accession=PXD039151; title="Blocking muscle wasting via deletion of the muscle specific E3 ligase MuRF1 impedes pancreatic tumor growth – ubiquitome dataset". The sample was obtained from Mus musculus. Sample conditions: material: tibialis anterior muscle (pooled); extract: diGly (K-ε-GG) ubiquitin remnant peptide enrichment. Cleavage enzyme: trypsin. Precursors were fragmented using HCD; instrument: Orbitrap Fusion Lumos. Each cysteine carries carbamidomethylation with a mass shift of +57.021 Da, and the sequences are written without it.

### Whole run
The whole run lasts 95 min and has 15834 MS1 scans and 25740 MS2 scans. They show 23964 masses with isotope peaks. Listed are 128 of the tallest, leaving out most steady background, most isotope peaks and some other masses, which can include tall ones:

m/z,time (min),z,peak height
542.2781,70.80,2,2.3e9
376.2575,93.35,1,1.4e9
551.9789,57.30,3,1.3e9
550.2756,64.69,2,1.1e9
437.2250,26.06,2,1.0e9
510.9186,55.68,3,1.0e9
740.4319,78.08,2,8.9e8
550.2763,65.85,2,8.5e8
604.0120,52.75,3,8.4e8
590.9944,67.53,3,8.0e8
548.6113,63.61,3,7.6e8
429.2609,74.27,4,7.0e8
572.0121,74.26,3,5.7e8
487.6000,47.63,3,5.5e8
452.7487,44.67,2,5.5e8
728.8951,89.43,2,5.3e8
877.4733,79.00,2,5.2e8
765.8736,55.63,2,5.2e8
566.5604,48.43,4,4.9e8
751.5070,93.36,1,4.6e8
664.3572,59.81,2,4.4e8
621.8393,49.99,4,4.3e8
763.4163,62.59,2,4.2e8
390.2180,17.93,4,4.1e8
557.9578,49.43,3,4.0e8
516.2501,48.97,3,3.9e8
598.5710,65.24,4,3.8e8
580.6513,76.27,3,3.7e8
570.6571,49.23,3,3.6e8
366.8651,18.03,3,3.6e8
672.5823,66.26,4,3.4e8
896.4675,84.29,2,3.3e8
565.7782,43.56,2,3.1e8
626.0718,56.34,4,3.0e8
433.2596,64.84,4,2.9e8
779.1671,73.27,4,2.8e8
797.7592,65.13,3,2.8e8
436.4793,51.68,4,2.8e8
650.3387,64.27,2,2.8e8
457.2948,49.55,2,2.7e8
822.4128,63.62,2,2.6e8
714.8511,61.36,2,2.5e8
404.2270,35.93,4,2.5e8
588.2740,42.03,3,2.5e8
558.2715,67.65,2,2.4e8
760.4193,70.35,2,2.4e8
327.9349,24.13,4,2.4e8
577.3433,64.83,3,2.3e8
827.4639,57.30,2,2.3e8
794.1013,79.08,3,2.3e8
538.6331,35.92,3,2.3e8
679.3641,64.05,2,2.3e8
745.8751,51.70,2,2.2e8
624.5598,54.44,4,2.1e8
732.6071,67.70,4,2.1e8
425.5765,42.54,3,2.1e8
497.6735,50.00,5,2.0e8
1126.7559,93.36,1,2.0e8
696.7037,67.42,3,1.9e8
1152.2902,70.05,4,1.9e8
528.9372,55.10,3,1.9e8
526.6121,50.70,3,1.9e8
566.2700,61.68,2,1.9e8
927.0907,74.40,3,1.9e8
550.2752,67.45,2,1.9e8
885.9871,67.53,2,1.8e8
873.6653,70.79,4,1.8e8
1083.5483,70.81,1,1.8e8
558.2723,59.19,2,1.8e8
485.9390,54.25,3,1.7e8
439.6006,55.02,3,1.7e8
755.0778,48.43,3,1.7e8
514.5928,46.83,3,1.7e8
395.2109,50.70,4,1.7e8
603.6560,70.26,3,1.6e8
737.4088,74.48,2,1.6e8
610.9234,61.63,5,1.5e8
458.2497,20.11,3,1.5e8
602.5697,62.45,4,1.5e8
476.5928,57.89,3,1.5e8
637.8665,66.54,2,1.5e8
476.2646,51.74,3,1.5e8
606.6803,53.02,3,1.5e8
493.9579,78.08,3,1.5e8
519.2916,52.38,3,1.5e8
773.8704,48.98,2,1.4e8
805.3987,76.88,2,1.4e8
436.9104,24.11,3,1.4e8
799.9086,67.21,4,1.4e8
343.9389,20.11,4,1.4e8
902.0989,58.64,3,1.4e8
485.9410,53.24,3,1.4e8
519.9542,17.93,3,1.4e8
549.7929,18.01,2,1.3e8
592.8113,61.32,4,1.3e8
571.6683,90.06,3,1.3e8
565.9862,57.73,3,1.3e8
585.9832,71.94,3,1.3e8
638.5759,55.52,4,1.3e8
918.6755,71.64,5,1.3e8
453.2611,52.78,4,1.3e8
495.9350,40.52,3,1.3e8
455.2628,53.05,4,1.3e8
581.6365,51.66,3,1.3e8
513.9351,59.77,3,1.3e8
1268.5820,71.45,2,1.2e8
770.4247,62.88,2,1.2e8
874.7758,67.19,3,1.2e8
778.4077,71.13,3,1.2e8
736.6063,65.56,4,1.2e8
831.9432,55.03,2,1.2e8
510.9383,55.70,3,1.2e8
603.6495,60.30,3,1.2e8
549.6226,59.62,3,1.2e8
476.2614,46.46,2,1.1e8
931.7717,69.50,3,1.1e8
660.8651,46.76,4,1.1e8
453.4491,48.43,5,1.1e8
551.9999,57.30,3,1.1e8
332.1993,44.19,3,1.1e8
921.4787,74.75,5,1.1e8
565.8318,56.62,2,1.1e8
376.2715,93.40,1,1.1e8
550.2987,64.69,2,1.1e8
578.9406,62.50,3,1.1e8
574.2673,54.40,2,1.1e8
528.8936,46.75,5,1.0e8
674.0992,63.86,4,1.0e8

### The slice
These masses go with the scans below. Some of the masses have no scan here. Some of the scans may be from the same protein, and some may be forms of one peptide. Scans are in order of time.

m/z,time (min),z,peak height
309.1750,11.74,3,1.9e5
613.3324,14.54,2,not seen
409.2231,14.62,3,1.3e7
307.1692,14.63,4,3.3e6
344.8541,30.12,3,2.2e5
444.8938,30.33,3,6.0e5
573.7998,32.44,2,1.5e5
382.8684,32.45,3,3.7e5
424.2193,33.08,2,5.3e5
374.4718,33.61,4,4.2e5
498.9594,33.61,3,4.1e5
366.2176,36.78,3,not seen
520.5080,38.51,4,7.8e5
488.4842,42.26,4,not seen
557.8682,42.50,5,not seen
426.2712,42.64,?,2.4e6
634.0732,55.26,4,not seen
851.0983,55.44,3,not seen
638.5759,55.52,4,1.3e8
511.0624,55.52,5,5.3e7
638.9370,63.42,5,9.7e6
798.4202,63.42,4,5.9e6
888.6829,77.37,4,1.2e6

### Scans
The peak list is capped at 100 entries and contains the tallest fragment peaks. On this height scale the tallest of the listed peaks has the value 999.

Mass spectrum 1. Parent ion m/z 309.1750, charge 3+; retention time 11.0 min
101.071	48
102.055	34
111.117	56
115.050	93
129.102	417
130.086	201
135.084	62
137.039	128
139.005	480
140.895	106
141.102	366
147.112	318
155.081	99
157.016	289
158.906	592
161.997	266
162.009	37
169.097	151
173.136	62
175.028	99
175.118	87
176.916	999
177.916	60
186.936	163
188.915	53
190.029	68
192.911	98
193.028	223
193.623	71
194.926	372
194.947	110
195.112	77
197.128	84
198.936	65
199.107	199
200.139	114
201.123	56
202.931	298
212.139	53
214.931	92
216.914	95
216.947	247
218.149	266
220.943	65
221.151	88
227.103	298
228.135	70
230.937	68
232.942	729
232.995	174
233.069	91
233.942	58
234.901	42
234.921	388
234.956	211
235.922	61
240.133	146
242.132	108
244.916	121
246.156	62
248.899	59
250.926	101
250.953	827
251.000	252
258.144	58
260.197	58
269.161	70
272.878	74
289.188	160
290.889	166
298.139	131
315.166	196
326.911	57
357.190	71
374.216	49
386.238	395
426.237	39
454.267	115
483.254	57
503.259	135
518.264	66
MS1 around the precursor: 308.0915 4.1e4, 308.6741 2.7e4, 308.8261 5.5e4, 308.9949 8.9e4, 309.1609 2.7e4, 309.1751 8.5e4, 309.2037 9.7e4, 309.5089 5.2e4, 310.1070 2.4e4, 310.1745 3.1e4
Peak annotations: {"imm. E": 102.055, "y1-H2O": 129.102, "y1-NH3": 130.086, "y1": 147.112, "y4(2+)": 193.623, "a2": 199.107, "y2-H2O": 200.139, "y2-NH3": 201.123, "y2": 218.149, "b2": 227.103, "y3": 289.188, "b3": 298.139, "y4": 386.238}
Rank 1: PEAK[GG]PAAK [99%]
Source protein: Myosin-binding protein C, fast-type (Mybpc2, Q5XKE0)

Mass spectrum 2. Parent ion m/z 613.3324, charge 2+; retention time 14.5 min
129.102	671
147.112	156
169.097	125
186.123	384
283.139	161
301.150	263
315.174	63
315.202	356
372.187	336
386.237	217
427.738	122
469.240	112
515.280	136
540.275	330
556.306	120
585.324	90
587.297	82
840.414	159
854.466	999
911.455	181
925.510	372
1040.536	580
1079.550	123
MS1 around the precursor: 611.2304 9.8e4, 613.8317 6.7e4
Peak annotations: {"y1-H2O": 129.102, "y1": 147.112, "b2-NH3": 169.097, "b2": 186.123, "b3-H2O": 283.139, "b3": 301.150, "y3": 315.202, "b4": 372.187, "y4": 386.237, "y7(2+)": 427.738, "b5": 469.240, "y5": 515.280, "b10(2+)": 540.275, "b7": 840.414, "y7": 854.466, "b8": 911.455, "y8": 925.510, "y9": 1040.536, "b10": 1079.550}
Rank 1: GKDAPK[GG]EAPAK [99%]
Source protein: Myosin-binding protein C, fast-type (Mybpc2, Q5XKE0)

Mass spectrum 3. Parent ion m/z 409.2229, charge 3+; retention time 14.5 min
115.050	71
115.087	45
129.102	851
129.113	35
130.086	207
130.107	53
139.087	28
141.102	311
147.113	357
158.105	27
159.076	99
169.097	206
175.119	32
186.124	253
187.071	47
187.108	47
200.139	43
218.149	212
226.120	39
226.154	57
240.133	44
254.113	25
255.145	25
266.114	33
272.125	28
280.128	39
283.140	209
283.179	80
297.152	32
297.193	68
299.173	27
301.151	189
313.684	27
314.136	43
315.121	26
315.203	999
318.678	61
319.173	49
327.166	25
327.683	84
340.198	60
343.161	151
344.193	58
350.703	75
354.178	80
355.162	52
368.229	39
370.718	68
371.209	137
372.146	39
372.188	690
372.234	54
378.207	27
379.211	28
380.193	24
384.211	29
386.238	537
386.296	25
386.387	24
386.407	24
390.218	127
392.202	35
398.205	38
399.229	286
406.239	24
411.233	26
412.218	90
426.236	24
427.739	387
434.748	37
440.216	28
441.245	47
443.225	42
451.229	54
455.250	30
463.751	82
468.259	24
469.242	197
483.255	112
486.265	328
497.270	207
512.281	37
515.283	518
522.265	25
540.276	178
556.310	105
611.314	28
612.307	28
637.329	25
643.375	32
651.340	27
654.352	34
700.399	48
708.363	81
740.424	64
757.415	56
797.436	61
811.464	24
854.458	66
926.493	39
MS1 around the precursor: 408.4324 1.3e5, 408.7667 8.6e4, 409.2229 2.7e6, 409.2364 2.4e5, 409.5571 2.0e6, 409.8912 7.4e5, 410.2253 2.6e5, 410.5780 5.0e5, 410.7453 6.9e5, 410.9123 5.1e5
Same neutral mass as scan 2, in a different charge state and at about the same time. Shared peaks include that scan's b5, b10(2+), y1, y3, y4, y5, y7 and y7(2+).
Peak annotations: {"y1-H2O": 129.102, "y1-NH3": 130.086, "y1-H2O iso1": 130.107, "y1": 147.113, "y3(2+)": 158.105, "internal DA-CO": 159.076, "b2-NH3": 169.097, "b2": 186.124, "internal DA": 187.071, "y2-H2O": 200.139, "y2": 218.149, "b5-H2O(2+)": 226.120, "internal APA": 240.133, "b3-H2O": 283.140, "y3-H2O": 297.193, "b3": 301.151, "y3": 315.203, "internal PK[GG]": 340.198, "a4": 344.193, "b4-H2O": 354.178, "b4-NH3": 355.162, "y4-H2O": 368.229, "b4": 372.188, "y6(2+)": 379.211, "y4": 386.238, "y10(3+)": 390.218, "internal APK[GG]": 411.233, "internal KDAP": 412.218, "y7(2+)": 427.739, "a5": 441.245, "internal K[GG]EA": 443.225, "b5-H2O": 451.229, "b5": 469.242, "y5-H2O": 497.270, "y5": 515.283, "b10(2+)": 540.276, "internal PK[GG]EAP": 637.329, "internal PK[GG]EAPA": 708.363, "y6": 757.415, "y7": 854.458}
Rank 1: GKDAPK[GG]EAPAK [99%]
Source protein: Myosin-binding protein C, fast-type (Mybpc2, Q5XKE0)

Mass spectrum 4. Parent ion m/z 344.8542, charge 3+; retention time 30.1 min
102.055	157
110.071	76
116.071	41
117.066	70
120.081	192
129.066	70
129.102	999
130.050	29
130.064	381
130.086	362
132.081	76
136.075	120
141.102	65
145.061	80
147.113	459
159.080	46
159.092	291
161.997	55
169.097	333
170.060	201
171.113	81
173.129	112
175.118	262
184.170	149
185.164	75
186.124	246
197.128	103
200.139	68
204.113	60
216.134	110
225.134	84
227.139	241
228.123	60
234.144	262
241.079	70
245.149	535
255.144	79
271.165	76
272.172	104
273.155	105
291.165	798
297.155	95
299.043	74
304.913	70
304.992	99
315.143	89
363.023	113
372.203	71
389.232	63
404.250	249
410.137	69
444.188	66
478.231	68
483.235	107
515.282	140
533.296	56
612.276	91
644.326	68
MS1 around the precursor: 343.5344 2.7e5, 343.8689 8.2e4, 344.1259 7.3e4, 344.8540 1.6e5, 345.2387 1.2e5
Peak annotations: {"imm. E": 102.055, "y1-H2O": 129.102, "y1-NH3": 130.086, "y1": 147.113, "imm. W": 159.092, "b2-NH3": 169.097, "b2": 186.124, "y2-H2O": 216.134, "y2": 234.144, "y3-H2O": 273.155, "y3": 291.165, "b3": 372.203, "y4": 404.250, "internal WQE": 444.188, "b4-NH3": 483.235, "y5-H2O": 515.282, "y5": 533.296, "b5-NH3": 612.276, "y6-NH3": 644.326}
Rank 1: GKWQELGSK [99%]
Source protein: Myosin-binding protein C, fast-type (Mybpc2, Q5XKE0)

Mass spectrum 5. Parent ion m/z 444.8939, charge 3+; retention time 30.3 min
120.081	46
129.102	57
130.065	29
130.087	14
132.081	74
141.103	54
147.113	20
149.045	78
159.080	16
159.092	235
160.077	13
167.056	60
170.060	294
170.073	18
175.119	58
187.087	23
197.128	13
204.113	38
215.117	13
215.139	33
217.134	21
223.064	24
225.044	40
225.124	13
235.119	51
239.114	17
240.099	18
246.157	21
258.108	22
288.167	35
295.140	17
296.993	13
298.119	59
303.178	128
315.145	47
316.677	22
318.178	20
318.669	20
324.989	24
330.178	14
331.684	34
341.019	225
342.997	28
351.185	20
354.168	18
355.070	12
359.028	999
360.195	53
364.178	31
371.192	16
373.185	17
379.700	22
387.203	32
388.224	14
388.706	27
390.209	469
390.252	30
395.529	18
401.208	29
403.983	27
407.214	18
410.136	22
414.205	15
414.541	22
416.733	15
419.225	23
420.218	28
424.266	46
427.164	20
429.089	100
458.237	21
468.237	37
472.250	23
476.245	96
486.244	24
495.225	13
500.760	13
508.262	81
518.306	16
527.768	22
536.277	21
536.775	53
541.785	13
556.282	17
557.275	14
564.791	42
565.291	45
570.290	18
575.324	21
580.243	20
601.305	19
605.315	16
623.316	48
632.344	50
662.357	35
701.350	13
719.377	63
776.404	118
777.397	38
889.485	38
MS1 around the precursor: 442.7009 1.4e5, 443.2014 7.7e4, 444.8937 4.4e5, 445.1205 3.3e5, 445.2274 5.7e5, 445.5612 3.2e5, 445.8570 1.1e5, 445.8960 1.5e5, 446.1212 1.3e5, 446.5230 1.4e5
Peak annotations: {"imm. W": 159.092, "y1": 175.119, "y2": 246.157, "b2-NH3": 298.119, "y3": 303.178, "b2": 315.145, "y5(2+)": 316.677, "y6-H2O(2+)": 351.185, "y6(2+)": 360.195, "internal QEL": 371.192, "y4-NH3": 373.185, "y7-H2O(2+)": 379.700, "y7(2+)": 388.706, "y4": 390.209, "b3-NH3": 427.164, "internal K[GG]SGA": 458.237, "y9-H2O(2+)": 500.760, "b4": 557.275, "y10-H2O(2+)": 564.791, "y10-NH3(2+)": 565.291, "y5": 632.344, "y6": 719.377, "y7": 776.404, "y8": 889.485}
Rank 1: WQELGSK[GG]SGAR [99%]
Source protein: Myosin-binding protein C, fast-type (Mybpc2, Q5XKE0)

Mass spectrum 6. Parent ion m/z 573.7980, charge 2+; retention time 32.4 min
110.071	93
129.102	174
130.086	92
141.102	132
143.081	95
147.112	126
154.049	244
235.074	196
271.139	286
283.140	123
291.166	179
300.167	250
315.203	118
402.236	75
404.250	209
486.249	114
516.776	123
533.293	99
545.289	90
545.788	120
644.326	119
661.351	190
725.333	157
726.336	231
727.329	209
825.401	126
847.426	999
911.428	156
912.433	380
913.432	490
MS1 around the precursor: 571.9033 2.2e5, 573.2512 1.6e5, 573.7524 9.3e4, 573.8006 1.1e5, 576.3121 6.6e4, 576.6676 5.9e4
Relative to scan 4, the neutral mass is about 114.04 Da heavier. Shared peaks include that scan's y1, y3, y4 and y5. Shifted by that mass: scan 4's b2 to 300.167, b3 to 486.249.
Peak annotations: {"y1-H2O": 129.102, "y1-NH3": 130.086, "y1": 147.112, "b2-NH3": 283.140, "y3": 291.166, "b2": 300.167, "y4": 404.250, "b3": 486.249, "y5": 533.293, "y8(2+)": 545.289, "y8(2+) iso1": 545.788, "y6-NH3": 644.326, "y6": 661.351, "b5-H2O": 725.333, "y7": 847.426}
Rank 1: GK[GG]WQELGSK [99%]
Source protein: Myosin-binding protein C, fast-type (Mybpc2, Q5XKE0)

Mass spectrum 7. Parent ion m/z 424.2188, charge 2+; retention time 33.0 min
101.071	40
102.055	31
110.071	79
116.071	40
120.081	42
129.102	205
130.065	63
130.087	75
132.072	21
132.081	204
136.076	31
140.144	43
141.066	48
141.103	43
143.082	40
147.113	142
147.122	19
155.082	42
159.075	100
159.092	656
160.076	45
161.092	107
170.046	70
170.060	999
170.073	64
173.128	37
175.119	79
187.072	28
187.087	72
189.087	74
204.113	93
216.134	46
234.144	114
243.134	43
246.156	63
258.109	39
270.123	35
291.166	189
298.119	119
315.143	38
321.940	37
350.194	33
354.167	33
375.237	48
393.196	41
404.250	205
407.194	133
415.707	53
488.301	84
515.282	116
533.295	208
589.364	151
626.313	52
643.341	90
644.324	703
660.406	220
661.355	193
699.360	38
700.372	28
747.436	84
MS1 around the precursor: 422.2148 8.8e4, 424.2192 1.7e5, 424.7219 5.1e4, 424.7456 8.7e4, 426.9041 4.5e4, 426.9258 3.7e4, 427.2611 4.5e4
Against scan 4, this peptide measures about 185.12 Da lighter. The peaks in common include scan 4's y1, y2, y3, y4 and y5.
Peak annotations: {"imm. Q": 101.071, "imm. E": 102.055, "y1-H2O": 129.102, "y1-NH3": 130.087, "y1": 147.113, "imm. W": 159.092, "y2-H2O": 216.134, "y2": 234.144, "internal EL": 243.134, "internal QE": 258.109, "y3": 291.166, "b2-NH3": 298.119, "b2": 315.143, "y4": 404.250, "prec-NH3(2+)": 415.707, "y5-H2O": 515.282, "y5": 533.295, "y6-H2O": 643.341, "y6-NH3": 644.324, "y6": 661.355}
Rank 1: WQELGSK [99%]
Source protein: Myosin-binding protein C, fast-type (Mybpc2, Q5XKE0)
Probably co-isolated: TSATLTVR [z=2] - y1 175.119, b2 189.087, y3 375.237, y5 589.364, y6 660.406, y7 747.436

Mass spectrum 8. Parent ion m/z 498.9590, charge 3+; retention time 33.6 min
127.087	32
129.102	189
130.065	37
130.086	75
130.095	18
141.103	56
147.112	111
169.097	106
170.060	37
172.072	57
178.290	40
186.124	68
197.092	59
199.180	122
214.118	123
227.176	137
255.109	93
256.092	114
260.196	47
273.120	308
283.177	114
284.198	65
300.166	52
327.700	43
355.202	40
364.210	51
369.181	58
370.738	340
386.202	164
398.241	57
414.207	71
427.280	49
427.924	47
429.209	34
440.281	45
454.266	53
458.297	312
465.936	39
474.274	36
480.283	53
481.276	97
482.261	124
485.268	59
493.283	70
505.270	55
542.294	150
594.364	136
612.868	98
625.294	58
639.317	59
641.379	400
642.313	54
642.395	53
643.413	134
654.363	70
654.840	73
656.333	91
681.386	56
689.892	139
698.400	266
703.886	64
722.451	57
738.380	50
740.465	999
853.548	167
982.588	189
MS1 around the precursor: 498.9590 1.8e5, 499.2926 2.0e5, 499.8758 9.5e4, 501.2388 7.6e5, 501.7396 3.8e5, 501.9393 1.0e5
Peak annotations: {"y1-H2O": 129.102, "y1-NH3": 130.086, "y1": 147.112, "internal NG": 172.072, "a2": 186.124, "b2-NH3": 197.092, "b2": 214.118, "y2": 260.196, "internal PGK": 283.177, "internal GK[GG]": 300.166, "y7(2+)": 370.738, "internal NGK[GG]": 414.207, "y8(2+)": 427.280, "y11(3+)": 427.924, "internal GK[GG]E": 429.209, "y4": 458.297, "y12(3+)": 465.936, "internal PGKPT": 481.276, "internal K[GG]EL": 485.268, "prec-NH3(3+)": 493.283, "internal GK[GG]EL": 542.294, "internal PGKPTI": 594.364, "y10(2+)": 612.868, "b5-NH3": 625.294, "y11(2+)": 641.379, "b5": 642.313, "y6": 643.413, "y12-NH3(2+)": 689.892, "y12(2+)": 698.400, "y7-H2O": 722.451, "b6-NH3": 738.380, "y7": 740.465, "y8": 853.548, "y9": 982.588}
Rank 1: VNGK[GG]ELPGKPTIK [99%]
Source protein: Myosin-binding protein C, fast-type (Mybpc2, Q5XKE0)

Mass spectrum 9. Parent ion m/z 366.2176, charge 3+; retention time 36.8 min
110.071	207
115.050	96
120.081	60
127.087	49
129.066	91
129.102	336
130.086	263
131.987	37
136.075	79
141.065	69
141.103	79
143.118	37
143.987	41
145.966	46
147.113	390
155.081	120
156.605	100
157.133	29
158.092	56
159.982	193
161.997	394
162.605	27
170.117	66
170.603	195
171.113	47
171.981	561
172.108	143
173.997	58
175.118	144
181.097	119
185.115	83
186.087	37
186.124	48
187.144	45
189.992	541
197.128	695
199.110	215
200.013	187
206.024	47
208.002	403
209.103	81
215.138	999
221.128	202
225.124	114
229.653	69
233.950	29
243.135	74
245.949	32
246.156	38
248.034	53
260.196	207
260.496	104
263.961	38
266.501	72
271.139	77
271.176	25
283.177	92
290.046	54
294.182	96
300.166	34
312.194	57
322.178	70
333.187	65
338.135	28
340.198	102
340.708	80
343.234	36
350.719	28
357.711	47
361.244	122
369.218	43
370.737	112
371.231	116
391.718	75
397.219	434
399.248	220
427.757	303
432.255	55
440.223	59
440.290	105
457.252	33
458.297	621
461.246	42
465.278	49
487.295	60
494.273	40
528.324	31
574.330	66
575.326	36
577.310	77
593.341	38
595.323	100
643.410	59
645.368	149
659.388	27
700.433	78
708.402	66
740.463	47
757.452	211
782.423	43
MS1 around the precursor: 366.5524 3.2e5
Compared with scan 8, this peptide measures about 398.22 Da lighter. Recurring here: that scan's y1, y2 and y4.
Peak annotations: {"y1-H2O": 129.102, "y1-NH3": 130.086, "y1": 147.113, "a2": 215.138, "b2-H2O": 225.124, "y4(2+)": 229.653, "b2": 243.135, "y2": 260.196, "a3": 312.194, "b3-H2O": 322.178, "y3-H2O": 343.234, "y5(2+)": 350.719, "y3": 361.244, "internal PGK[GG]": 397.219, "y7(2+)": 427.757, "y4-H2O": 440.290, "y4": 458.297, "internal PGK[GG]P": 494.273, "internal PGK[GG]PT": 595.323, "y5": 700.433, "internal PGK[GG]PTI": 708.402, "y6": 757.452}
Rank 1: ELPGK[GG]PTIK [99%]
Source protein: Myosin-binding protein C, fast-type (Mybpc2, Q5XKE0)

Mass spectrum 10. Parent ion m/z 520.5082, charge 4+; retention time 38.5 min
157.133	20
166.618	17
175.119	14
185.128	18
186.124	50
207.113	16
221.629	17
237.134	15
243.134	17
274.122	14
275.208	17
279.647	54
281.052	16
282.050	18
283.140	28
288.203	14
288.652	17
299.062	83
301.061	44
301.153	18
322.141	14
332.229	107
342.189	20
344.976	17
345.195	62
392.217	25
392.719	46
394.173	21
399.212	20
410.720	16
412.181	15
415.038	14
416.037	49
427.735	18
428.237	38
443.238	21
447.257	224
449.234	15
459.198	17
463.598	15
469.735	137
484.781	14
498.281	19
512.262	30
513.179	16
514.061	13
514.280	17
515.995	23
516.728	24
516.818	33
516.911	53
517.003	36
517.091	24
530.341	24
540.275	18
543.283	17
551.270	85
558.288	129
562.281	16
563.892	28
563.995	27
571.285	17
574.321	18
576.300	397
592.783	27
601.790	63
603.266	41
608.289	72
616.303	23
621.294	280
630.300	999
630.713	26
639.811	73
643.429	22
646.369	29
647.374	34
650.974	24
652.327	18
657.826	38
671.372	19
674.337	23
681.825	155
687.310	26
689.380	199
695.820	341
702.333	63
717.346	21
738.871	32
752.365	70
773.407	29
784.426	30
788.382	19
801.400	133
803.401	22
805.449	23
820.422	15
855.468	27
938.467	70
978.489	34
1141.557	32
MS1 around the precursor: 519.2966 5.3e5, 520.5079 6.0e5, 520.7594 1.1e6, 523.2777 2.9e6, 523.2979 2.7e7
Peak annotations: {"y3(2+)": 166.618, "internal GK": 186.124, "internal VH": 237.134, "internal LE": 243.134, "y2": 275.208, "y5-H2O(2+)": 279.647, "y5(2+)": 288.652, "internal DGK": 301.153, "internal YTG": 322.141, "y3": 332.229, "b3": 342.189, "y6(2+)": 345.195, "y7(2+)": 410.720, "b4": 443.238, "y4": 447.257, "internal HYTG": 459.198, "b8(2+)": 469.735, "b9(2+)": 551.270, "y5-H2O": 558.288, "y10-H2O(2+)": 562.281, "y10(2+)": 571.285, "y5": 576.300, "b10-H2O(2+)": 592.783, "b10(2+)": 601.790, "b5": 603.266, "b11-H2O(2+)": 621.294, "b11(2+)": 630.300, "y11(2+)": 639.811, "y6-H2O": 671.372, "a6": 674.337, "b12-NH3(2+)": 687.310, "y6": 689.380, "b12(2+)": 695.820, "b6": 702.333, "y13(2+)": 738.871, "b13(2+)": 752.365, "a7": 773.407, "b7": 801.400, "y7-NH3": 803.401, "y7": 820.422, "b8": 938.467, "y9": 978.489, "y10": 1141.557}
Rank 1: RGQTCVVHYTGMLEDGKK [99%]
Source protein: Peptidyl-prolyl cis-trans isomerase FKBP1A (Fkbp1a, P26883)

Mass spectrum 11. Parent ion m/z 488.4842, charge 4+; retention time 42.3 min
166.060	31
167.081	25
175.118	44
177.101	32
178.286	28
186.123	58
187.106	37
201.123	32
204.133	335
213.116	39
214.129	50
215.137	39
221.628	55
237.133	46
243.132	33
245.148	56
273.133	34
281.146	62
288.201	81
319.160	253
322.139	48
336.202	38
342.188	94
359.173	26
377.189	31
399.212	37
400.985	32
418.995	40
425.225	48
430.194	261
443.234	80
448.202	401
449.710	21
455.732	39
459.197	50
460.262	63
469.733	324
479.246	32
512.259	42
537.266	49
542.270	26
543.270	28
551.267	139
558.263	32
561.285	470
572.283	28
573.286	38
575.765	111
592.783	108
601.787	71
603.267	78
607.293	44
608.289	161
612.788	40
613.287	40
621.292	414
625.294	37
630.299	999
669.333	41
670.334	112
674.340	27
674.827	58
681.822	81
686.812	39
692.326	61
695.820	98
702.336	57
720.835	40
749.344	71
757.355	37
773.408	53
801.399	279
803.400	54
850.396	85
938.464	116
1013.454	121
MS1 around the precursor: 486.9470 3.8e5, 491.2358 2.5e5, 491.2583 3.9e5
Compared with scan 10, this peptide measures about 128.10 Da lighter. Recurring here: that scan's b6, b7, b8, b8(2+), b9(2+), b10(2+), b11(2+) and b12(2+). Shifted by that mass, divided by the ion's charge: that scan's y3 to 204.133 (y2 here), y4 to 319.160 (y3 here), y5 to 448.202 (y4 here), y6 to 561.285 (y5 here), y6(2+) to 281.146 (y5(2+) here).
Peak annotations: {"y2-H2O": 186.123, "y2-NH3": 187.106, "y2": 204.133, "b4-H2O(2+)": 213.116, "b2": 214.129, "internal LE-CO": 215.137, "internal VH": 237.133, "internal LE": 243.132, "y5(2+)": 281.146, "y3": 319.160, "internal YTG": 322.139, "internal VVH": 336.202, "b3": 342.188, "internal CVV": 359.173, "b4-H2O": 425.225, "y4-H2O": 430.194, "b4": 443.234, "y4": 448.202, "internal HYTG": 459.197, "b8(2+)": 469.733, "y5-H2O": 543.270, "b9(2+)": 551.267, "y5": 561.285, "y10(2+)": 575.765, "b10-H2O(2+)": 592.783, "b10(2+)": 601.787, "b5": 603.267, "b11-H2O(2+)": 621.292, "y11(2+)": 625.294, "b11(2+)": 630.299, "a6": 674.340, "y12(2+)": 674.827, "b12-H2O(2+)": 686.812, "y6": 692.326, "b12(2+)": 695.820, "b6": 702.336, "y7": 749.344, "a7": 773.408, "b7": 801.399, "y8": 850.396, "b8": 938.464, "y9": 1013.454}
Rank 1: RGQTCVVHYTGMLEDGK [99%]
Source protein: Peptidyl-prolyl cis-trans isomerase FKBP1A (Fkbp1a, P26883)

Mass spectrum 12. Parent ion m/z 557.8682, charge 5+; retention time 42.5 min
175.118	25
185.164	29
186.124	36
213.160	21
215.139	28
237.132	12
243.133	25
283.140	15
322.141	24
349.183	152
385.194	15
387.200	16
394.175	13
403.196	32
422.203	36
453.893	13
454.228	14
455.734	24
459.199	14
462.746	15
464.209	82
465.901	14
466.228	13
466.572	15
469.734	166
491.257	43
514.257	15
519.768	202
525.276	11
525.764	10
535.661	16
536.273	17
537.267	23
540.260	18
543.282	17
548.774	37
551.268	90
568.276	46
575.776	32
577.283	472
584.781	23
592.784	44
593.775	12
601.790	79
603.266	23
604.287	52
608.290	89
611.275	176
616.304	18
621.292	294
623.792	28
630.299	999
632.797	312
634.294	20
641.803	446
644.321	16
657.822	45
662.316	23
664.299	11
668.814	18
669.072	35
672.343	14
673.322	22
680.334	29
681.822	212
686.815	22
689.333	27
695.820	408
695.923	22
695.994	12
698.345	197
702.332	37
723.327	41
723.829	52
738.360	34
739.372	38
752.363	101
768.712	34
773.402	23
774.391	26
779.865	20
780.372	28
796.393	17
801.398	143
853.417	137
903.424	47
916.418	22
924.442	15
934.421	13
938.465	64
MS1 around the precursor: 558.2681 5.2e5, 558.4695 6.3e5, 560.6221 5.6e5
Against scan 10, the neutral mass is about 706.30 Da heavier. Shared peaks include scan 10's b7, b8, b8(2+), b9(2+), b10(2+), b11(2+), b12(2+) and b13(2+). Moved by the same mass, divided by the ion's charge: that scan's y3(2+) to 519.768 (y8(2+) here), y5(2+) to 641.803 (y10(2+) here), y6(2+) to 698.345 (y11(2+) here), y10(2+) to 924.442 (y15(2+) here).
Peak annotations: {"y1": 175.118, "internal GK": 186.124, "internal LE-CO": 215.139, "internal VH": 237.132, "internal LE": 243.133, "internal YTG": 322.141, "y3": 349.183, "y9(3+)": 385.194, "internal HYTG": 459.199, "y4": 464.209, "y11(3+)": 465.901, "b8(2+)": 469.734, "y7(2+)": 491.257, "y8(2+)": 519.768, "b9(2+)": 551.268, "y9-H2O(2+)": 568.276, "y9(2+)": 577.283, "b10-H2O(2+)": 592.784, "b10(2+)": 601.790, "b5": 603.266, "y5": 611.275, "b11-H2O(2+)": 621.292, "b11(2+)": 630.299, "y10-H2O(2+)": 632.797, "y10(2+)": 641.803, "y16(3+)": 662.316, "b12-H2O(2+)": 686.815, "y11-H2O(2+)": 689.333, "b12(2+)": 695.820, "y11(2+)": 698.345, "b6": 702.332, "b13(2+)": 752.363, "a7": 773.402, "b7": 801.398, "y6": 853.417, "y15(2+)": 924.442, "b8": 938.465}
Rank 1: RGQTCVVHYTGMLEDGKK[GG]FDSSR [55%]; else RGQTCVVHYTGMLEDGK[GG]KFDSSR [45%]
Source protein: Peptidyl-prolyl cis-trans isomerase FKBP1A (Fkbp1a, P26883)

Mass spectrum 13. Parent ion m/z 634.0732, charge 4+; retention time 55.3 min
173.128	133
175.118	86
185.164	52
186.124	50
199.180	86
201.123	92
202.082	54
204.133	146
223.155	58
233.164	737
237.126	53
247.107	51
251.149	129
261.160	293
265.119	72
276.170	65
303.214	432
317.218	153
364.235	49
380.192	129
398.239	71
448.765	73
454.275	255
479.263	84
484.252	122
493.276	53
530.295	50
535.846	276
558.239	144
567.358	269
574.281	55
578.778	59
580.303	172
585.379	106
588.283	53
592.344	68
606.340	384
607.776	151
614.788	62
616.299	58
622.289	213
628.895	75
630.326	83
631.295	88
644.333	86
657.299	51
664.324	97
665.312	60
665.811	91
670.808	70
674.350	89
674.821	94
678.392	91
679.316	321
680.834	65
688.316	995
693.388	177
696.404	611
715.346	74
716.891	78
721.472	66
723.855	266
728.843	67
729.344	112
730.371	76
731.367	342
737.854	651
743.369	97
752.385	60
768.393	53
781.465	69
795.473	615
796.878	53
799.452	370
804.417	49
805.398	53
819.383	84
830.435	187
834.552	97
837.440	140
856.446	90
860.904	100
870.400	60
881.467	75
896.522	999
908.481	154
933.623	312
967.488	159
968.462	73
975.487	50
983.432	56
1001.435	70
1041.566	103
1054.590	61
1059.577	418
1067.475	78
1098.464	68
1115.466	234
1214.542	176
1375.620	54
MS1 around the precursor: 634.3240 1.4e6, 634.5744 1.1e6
Peak annotations: {"internal TV-CO": 173.128, "y2-H2O": 186.124, "internal TV": 201.123, "internal SN": 202.082, "y2": 204.133, "internal LH-CO": 223.155, "a2": 233.164, "internal YT-H2O": 247.107, "internal LH": 251.149, "b2": 261.160, "internal YT": 265.119, "internal FK": 276.170, "y3": 317.218, "internal LHI": 364.235, "internal ELH": 380.192, "y7(2+)": 398.239, "y8(2+)": 448.765, "y4": 454.275, "internal VELH": 479.263, "internal ELHI": 493.276, "y9(2+)": 530.295, "y5": 567.358, "b10-H2O(2+)": 578.778, "b11-H2O(2+)": 622.289, "b11(2+)": 631.295, "y6-H2O": 678.392, "b12-H2O(2+)": 679.316, "b12(2+)": 688.316, "y6": 696.404, "b13-H2O(2+)": 728.843, "b13-NH3(2+)": 729.344, "b13(2+)": 737.854, "b6": 752.385, "y7": 795.473, "b14(2+)": 819.383, "b15-H2O(2+)": 860.904, "y8": 896.522, "b8-H2O": 968.462, "y9-H2O": 1041.566, "y9": 1059.577, "b12": 1375.620}
Rank 1: FIFKESHD[Dehydrated]STSNVYTVELHIGK [35%]; else FIFKESHDST[Dehydrated]SNVYTVELHIGK [15%]; else FIFKE[Dehydrated]SHDSTSNVYTVELHIGK [10%]; else FIFKES[Dehydrated]HDSTSNVYTVELHIGK [10%]; else another sequence or form [30%]
Source protein: Myosin-binding protein C, fast-type (Mybpc2, Q5XKE0), if the peptide is right

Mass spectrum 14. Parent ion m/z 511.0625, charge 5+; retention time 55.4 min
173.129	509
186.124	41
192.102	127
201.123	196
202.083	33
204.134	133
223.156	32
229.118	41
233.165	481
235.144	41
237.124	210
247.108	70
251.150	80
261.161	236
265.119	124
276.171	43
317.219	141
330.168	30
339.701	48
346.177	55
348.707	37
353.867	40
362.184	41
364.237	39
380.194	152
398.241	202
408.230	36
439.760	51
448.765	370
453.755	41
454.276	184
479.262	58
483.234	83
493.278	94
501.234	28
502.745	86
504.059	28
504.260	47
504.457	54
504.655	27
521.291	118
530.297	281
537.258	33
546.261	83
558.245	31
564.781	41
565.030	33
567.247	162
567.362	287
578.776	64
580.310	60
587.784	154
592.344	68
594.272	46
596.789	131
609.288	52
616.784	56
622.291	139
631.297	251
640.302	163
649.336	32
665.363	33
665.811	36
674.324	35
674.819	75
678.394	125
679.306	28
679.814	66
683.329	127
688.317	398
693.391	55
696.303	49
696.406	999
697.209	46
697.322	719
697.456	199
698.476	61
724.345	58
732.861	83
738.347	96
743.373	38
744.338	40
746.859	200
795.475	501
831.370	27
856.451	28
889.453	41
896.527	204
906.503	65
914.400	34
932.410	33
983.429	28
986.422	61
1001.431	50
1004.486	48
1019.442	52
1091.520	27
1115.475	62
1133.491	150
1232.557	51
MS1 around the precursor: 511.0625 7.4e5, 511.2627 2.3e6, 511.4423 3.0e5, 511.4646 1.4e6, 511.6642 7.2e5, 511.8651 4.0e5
Peak annotations: {"internal TV-CO": 173.129, "y2-H2O": 186.124, "internal TV": 201.123, "internal SN": 202.083, "y2": 204.134, "internal LH-CO": 223.156, "internal VE": 229.118, "a2": 233.165, "internal YT-CO": 237.124, "internal YT-H2O": 247.108, "internal LH": 251.150, "b2": 261.161, "internal YT": 265.119, "internal FK": 276.171, "y3": 317.219, "internal TVE": 330.168, "y6-H2O(2+)": 339.701, "y6(2+)": 348.707, "y9(3+)": 353.867, "internal ELH-H2O": 362.184, "internal LHI": 364.237, "internal ELH": 380.194, "y7(2+)": 398.241, "b3": 408.230, "y8-H2O(2+)": 439.760, "y8(2+)": 448.765, "y4": 454.276, "internal VELH": 479.262, "internal ELHI": 493.278, "b8(2+)": 502.745, "y9-H2O(2+)": 521.291, "y9(2+)": 530.297, "b9-H2O(2+)": 537.258, "b9(2+)": 546.261, "y5": 567.362, "b10-H2O(2+)": 587.784, "b10(2+)": 596.789, "b11-H2O(2+)": 631.297, "b11(2+)": 640.302, "b5": 665.363, "y6-H2O": 678.394, "b12-H2O(2+)": 688.317, "y6": 696.406, "b12(2+)": 697.322, "b13-NH3(2+)": 738.347, "b13(2+)": 746.859, "y7": 795.475, "b7": 889.453, "y8": 896.527, "b8": 1004.486, "b9": 1091.520}
Rank 1: FIFKESHDSTSNVYTVELHIGK [99%]
Source protein: Myosin-binding protein C, fast-type (Mybpc2, Q5XKE0)

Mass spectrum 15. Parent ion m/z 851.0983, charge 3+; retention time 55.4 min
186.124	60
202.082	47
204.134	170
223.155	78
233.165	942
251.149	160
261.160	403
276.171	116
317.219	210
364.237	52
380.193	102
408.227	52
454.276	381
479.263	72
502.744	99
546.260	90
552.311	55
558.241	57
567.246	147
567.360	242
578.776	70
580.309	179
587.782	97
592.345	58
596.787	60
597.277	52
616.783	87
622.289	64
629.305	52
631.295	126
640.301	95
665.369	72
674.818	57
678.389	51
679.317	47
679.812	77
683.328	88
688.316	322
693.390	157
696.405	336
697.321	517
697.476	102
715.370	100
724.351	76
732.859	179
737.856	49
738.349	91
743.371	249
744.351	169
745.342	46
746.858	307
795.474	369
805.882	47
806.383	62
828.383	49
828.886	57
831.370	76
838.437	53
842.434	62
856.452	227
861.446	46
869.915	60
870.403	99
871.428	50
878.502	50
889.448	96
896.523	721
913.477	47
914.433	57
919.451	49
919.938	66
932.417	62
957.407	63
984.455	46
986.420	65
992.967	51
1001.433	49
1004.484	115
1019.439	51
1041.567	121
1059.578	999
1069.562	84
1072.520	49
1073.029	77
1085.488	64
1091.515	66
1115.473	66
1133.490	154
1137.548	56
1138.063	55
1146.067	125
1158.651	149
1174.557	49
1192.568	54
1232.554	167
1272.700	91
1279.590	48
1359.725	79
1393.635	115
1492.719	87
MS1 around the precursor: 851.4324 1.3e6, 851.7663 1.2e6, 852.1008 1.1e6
The same neutral mass as scan 14, in a different charge state and at about the same time. Shared peaks include scan 14's b13(2+), y2, y3, y4, y5, y6, y7 and y8.
Peak annotations: {"y2-H2O": 186.124, "internal SN": 202.082, "y2": 204.134, "internal LH-CO": 223.155, "a2": 233.165, "internal LH": 251.149, "b2": 261.160, "internal FK": 276.171, "y3": 317.219, "internal LHI": 364.237, "internal ELH": 380.193, "b3": 408.227, "y4": 454.276, "internal VELH": 479.263, "b8(2+)": 502.744, "b9(2+)": 546.260, "y5": 567.360, "b10-H2O(2+)": 587.782, "b10(2+)": 596.787, "b11-H2O(2+)": 631.295, "b11(2+)": 640.301, "b5": 665.369, "y6-H2O": 678.389, "b12-H2O(2+)": 688.316, "y6": 696.405, "b12(2+)": 697.321, "b13-H2O(2+)": 737.856, "b13-NH3(2+)": 738.349, "b13(2+)": 746.858, "y7": 795.474, "b14(2+)": 828.383, "b14(2+) iso1": 828.886, "b15-H2O(2+)": 869.915, "b15-NH3(2+)": 870.403, "y8-H2O": 878.502, "b7": 889.448, "y8": 896.523, "b16-H2O(2+)": 919.451, "b16-NH3(2+)": 919.938, "b17-NH3(2+)": 984.455, "b17(2+)": 992.967, "b8": 1004.484, "y9-H2O": 1041.567, "y9": 1059.578, "y19(2+)": 1072.520, "y19(2+) iso1": 1073.029, "b9": 1091.515, "y20-NH3(2+)": 1137.548, "y20(2+)": 1146.067, "y10": 1158.651, "b10-H2O": 1174.557, "b10": 1192.568, "y11": 1272.700, "b11": 1279.590, "y12": 1359.725, "b12": 1393.635, "b13": 1492.719}
Rank 1: FIFKESHDSTSNVYTVELHIGK [99%]
Source protein: Myosin-binding protein C, fast-type (Mybpc2, Q5XKE0)

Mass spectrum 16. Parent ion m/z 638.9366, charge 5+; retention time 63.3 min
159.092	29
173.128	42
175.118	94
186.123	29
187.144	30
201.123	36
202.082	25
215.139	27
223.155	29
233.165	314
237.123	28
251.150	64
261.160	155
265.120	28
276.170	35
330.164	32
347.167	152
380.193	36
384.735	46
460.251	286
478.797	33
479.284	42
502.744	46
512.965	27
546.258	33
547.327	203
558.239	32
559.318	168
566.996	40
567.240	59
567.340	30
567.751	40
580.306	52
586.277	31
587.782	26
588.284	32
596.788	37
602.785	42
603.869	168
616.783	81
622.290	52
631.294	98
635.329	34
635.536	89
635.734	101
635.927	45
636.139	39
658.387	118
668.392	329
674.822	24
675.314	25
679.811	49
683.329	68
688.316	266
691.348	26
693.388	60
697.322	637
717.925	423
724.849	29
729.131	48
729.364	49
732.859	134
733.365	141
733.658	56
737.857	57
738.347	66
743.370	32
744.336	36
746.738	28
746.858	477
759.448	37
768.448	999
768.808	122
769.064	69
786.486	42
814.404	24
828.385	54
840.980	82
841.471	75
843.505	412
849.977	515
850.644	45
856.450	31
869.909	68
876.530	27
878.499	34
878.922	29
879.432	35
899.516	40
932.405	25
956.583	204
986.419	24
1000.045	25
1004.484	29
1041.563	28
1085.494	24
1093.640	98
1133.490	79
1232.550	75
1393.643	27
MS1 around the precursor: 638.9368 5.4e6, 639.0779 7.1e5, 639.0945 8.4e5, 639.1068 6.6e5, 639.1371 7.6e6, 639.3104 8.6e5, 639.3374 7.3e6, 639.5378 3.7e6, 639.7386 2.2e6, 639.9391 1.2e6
Compared with scan 14, the neutral mass is about 639.37 Da heavier. Shared peaks include scan 14's b2, b8, b8(2+), b9(2+), b10(2+), b12(2+) and b13(2+). Shifted by that mass, divided by the ion's charge: scan 14's y2 to 843.505 (y8 here), y3 to 956.583 (y9 here), y4 to 1093.640 (y10 here), y6(2+) to 668.392 (y12(2+) here), y7(2+) to 717.925 (y13(2+) here).
Peak annotations: {"internal TV-CO": 173.128, "y1": 175.118, "internal GK": 186.123, "internal TV": 201.123, "internal SN": 202.082, "internal LH-CO": 223.155, "a2": 233.165, "internal YT-CO": 237.123, "internal LH": 251.150, "b2": 261.160, "internal YT": 265.120, "internal FK": 276.170, "internal TVE": 330.164, "y3": 347.167, "internal ELH": 380.193, "y7-H2O(2+)": 384.735, "y4": 460.251, "y9(2+)": 478.797, "b8(2+)": 502.744, "b9(2+)": 546.258, "y10(2+)": 547.327, "y5": 559.318, "y15(3+)": 566.996, "b15(3+)": 586.277, "b10-H2O(2+)": 587.782, "b10-H2O(2+) iso1": 588.284, "b10(2+)": 596.788, "y11(2+)": 603.869, "b11-H2O(2+)": 631.294, "prec-H2O(5+)": 635.329, "prec-NH3(5+)": 635.536, "prec-NH3(5+) iso1": 635.734, "y6": 658.387, "y12(2+)": 668.392, "b12-H2O(2+)": 688.316, "b12(2+)": 697.322, "y13(2+)": 717.925, "b13-H2O(2+)": 737.857, "b13-NH3(2+)": 738.347, "b13(2+)": 746.858, "y14-H2O(2+)": 759.448, "y14(2+)": 768.448, "y7": 786.486, "b14(2+)": 828.385, "y15-H2O(2+)": 840.980, "y15-NH3(2+)": 841.471, "y8": 843.505, "y15(2+)": 849.977, "b15-H2O(2+)": 869.909, "b15(2+)": 878.922, "y16(2+)": 899.516, "y9": 956.583, "y18(2+)": 1000.045, "b8": 1004.484, "y19-H2O(2+)": 1041.563, "y10": 1093.640, "b12": 1393.643}
Rank 1: FIFKESHDSTSNVYTVELHIGKVVLGDR [99%]
Source protein: Myosin-binding protein C, fast-type (Mybpc2, Q5XKE0)

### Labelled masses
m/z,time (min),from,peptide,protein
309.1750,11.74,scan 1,PEAK[GG]PAAK,Mybpc2
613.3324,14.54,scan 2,GKDAPK[GG]EAPAK,Mybpc2
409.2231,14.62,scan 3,GKDAPK[GG]EAPAK,Mybpc2
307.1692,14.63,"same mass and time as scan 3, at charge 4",GKDAPK[GG]EAPAK,Mybpc2
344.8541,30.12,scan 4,GKWQELGSK,Mybpc2
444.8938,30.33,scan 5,WQELGSK[GG]SGAR,Mybpc2
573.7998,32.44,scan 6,GK[GG]WQELGSK,Mybpc2
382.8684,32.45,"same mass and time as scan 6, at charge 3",GK[GG]WQELGSK,Mybpc2
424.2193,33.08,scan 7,WQELGSK,Mybpc2
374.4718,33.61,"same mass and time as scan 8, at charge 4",VNGK[GG]ELPGKPTIK,Mybpc2
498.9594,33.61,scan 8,VNGK[GG]ELPGKPTIK,Mybpc2
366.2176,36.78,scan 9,ELPGK[GG]PTIK,Mybpc2
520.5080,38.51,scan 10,RGQTCVVHYTGMLEDGKK,Fkbp1a
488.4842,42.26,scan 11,RGQTCVVHYTGMLEDGK,Fkbp1a
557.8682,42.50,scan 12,RGQTCVVHYTGMLEDGKK[GG]FDSSR (site uncertain),Fkbp1a
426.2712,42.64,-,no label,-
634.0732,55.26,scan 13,FIFKESHD[Dehydrated]STSNVYTVELHIGK (only a guess),"Mybpc2, if the peptide is right"
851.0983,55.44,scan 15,FIFKESHDSTSNVYTVELHIGK,Mybpc2
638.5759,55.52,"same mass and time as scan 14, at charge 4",FIFKESHDSTSNVYTVELHIGK,Mybpc2
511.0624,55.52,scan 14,FIFKESHDSTSNVYTVELHIGK,Mybpc2
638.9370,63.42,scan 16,FIFKESHDSTSNVYTVELHIGKVVLGDR,Mybpc2
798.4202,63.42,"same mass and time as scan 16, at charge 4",FIFKESHDSTSNVYTVELHIGKVVLGDR,Mybpc2
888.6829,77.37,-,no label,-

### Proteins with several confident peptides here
- Scans 1, 2, 3, 4, 5, 6, 7, 8, 9, 14, 15 and 16: 9 peptides of Myosin-binding protein C, fast-type (Mybpc2, Q5XKE0). These scans cover residues 2-9, 14-24, 71-83 and 87-127 of its 1136 residues. Scan 13 may belong here too.
- Scans 10, 11 and 12: 3 peptides of Peptidyl-prolyl cis-trans isomerase FKBP1A (Fkbp1a, P26883). These scans cover residues 19-41 of its 108 residues.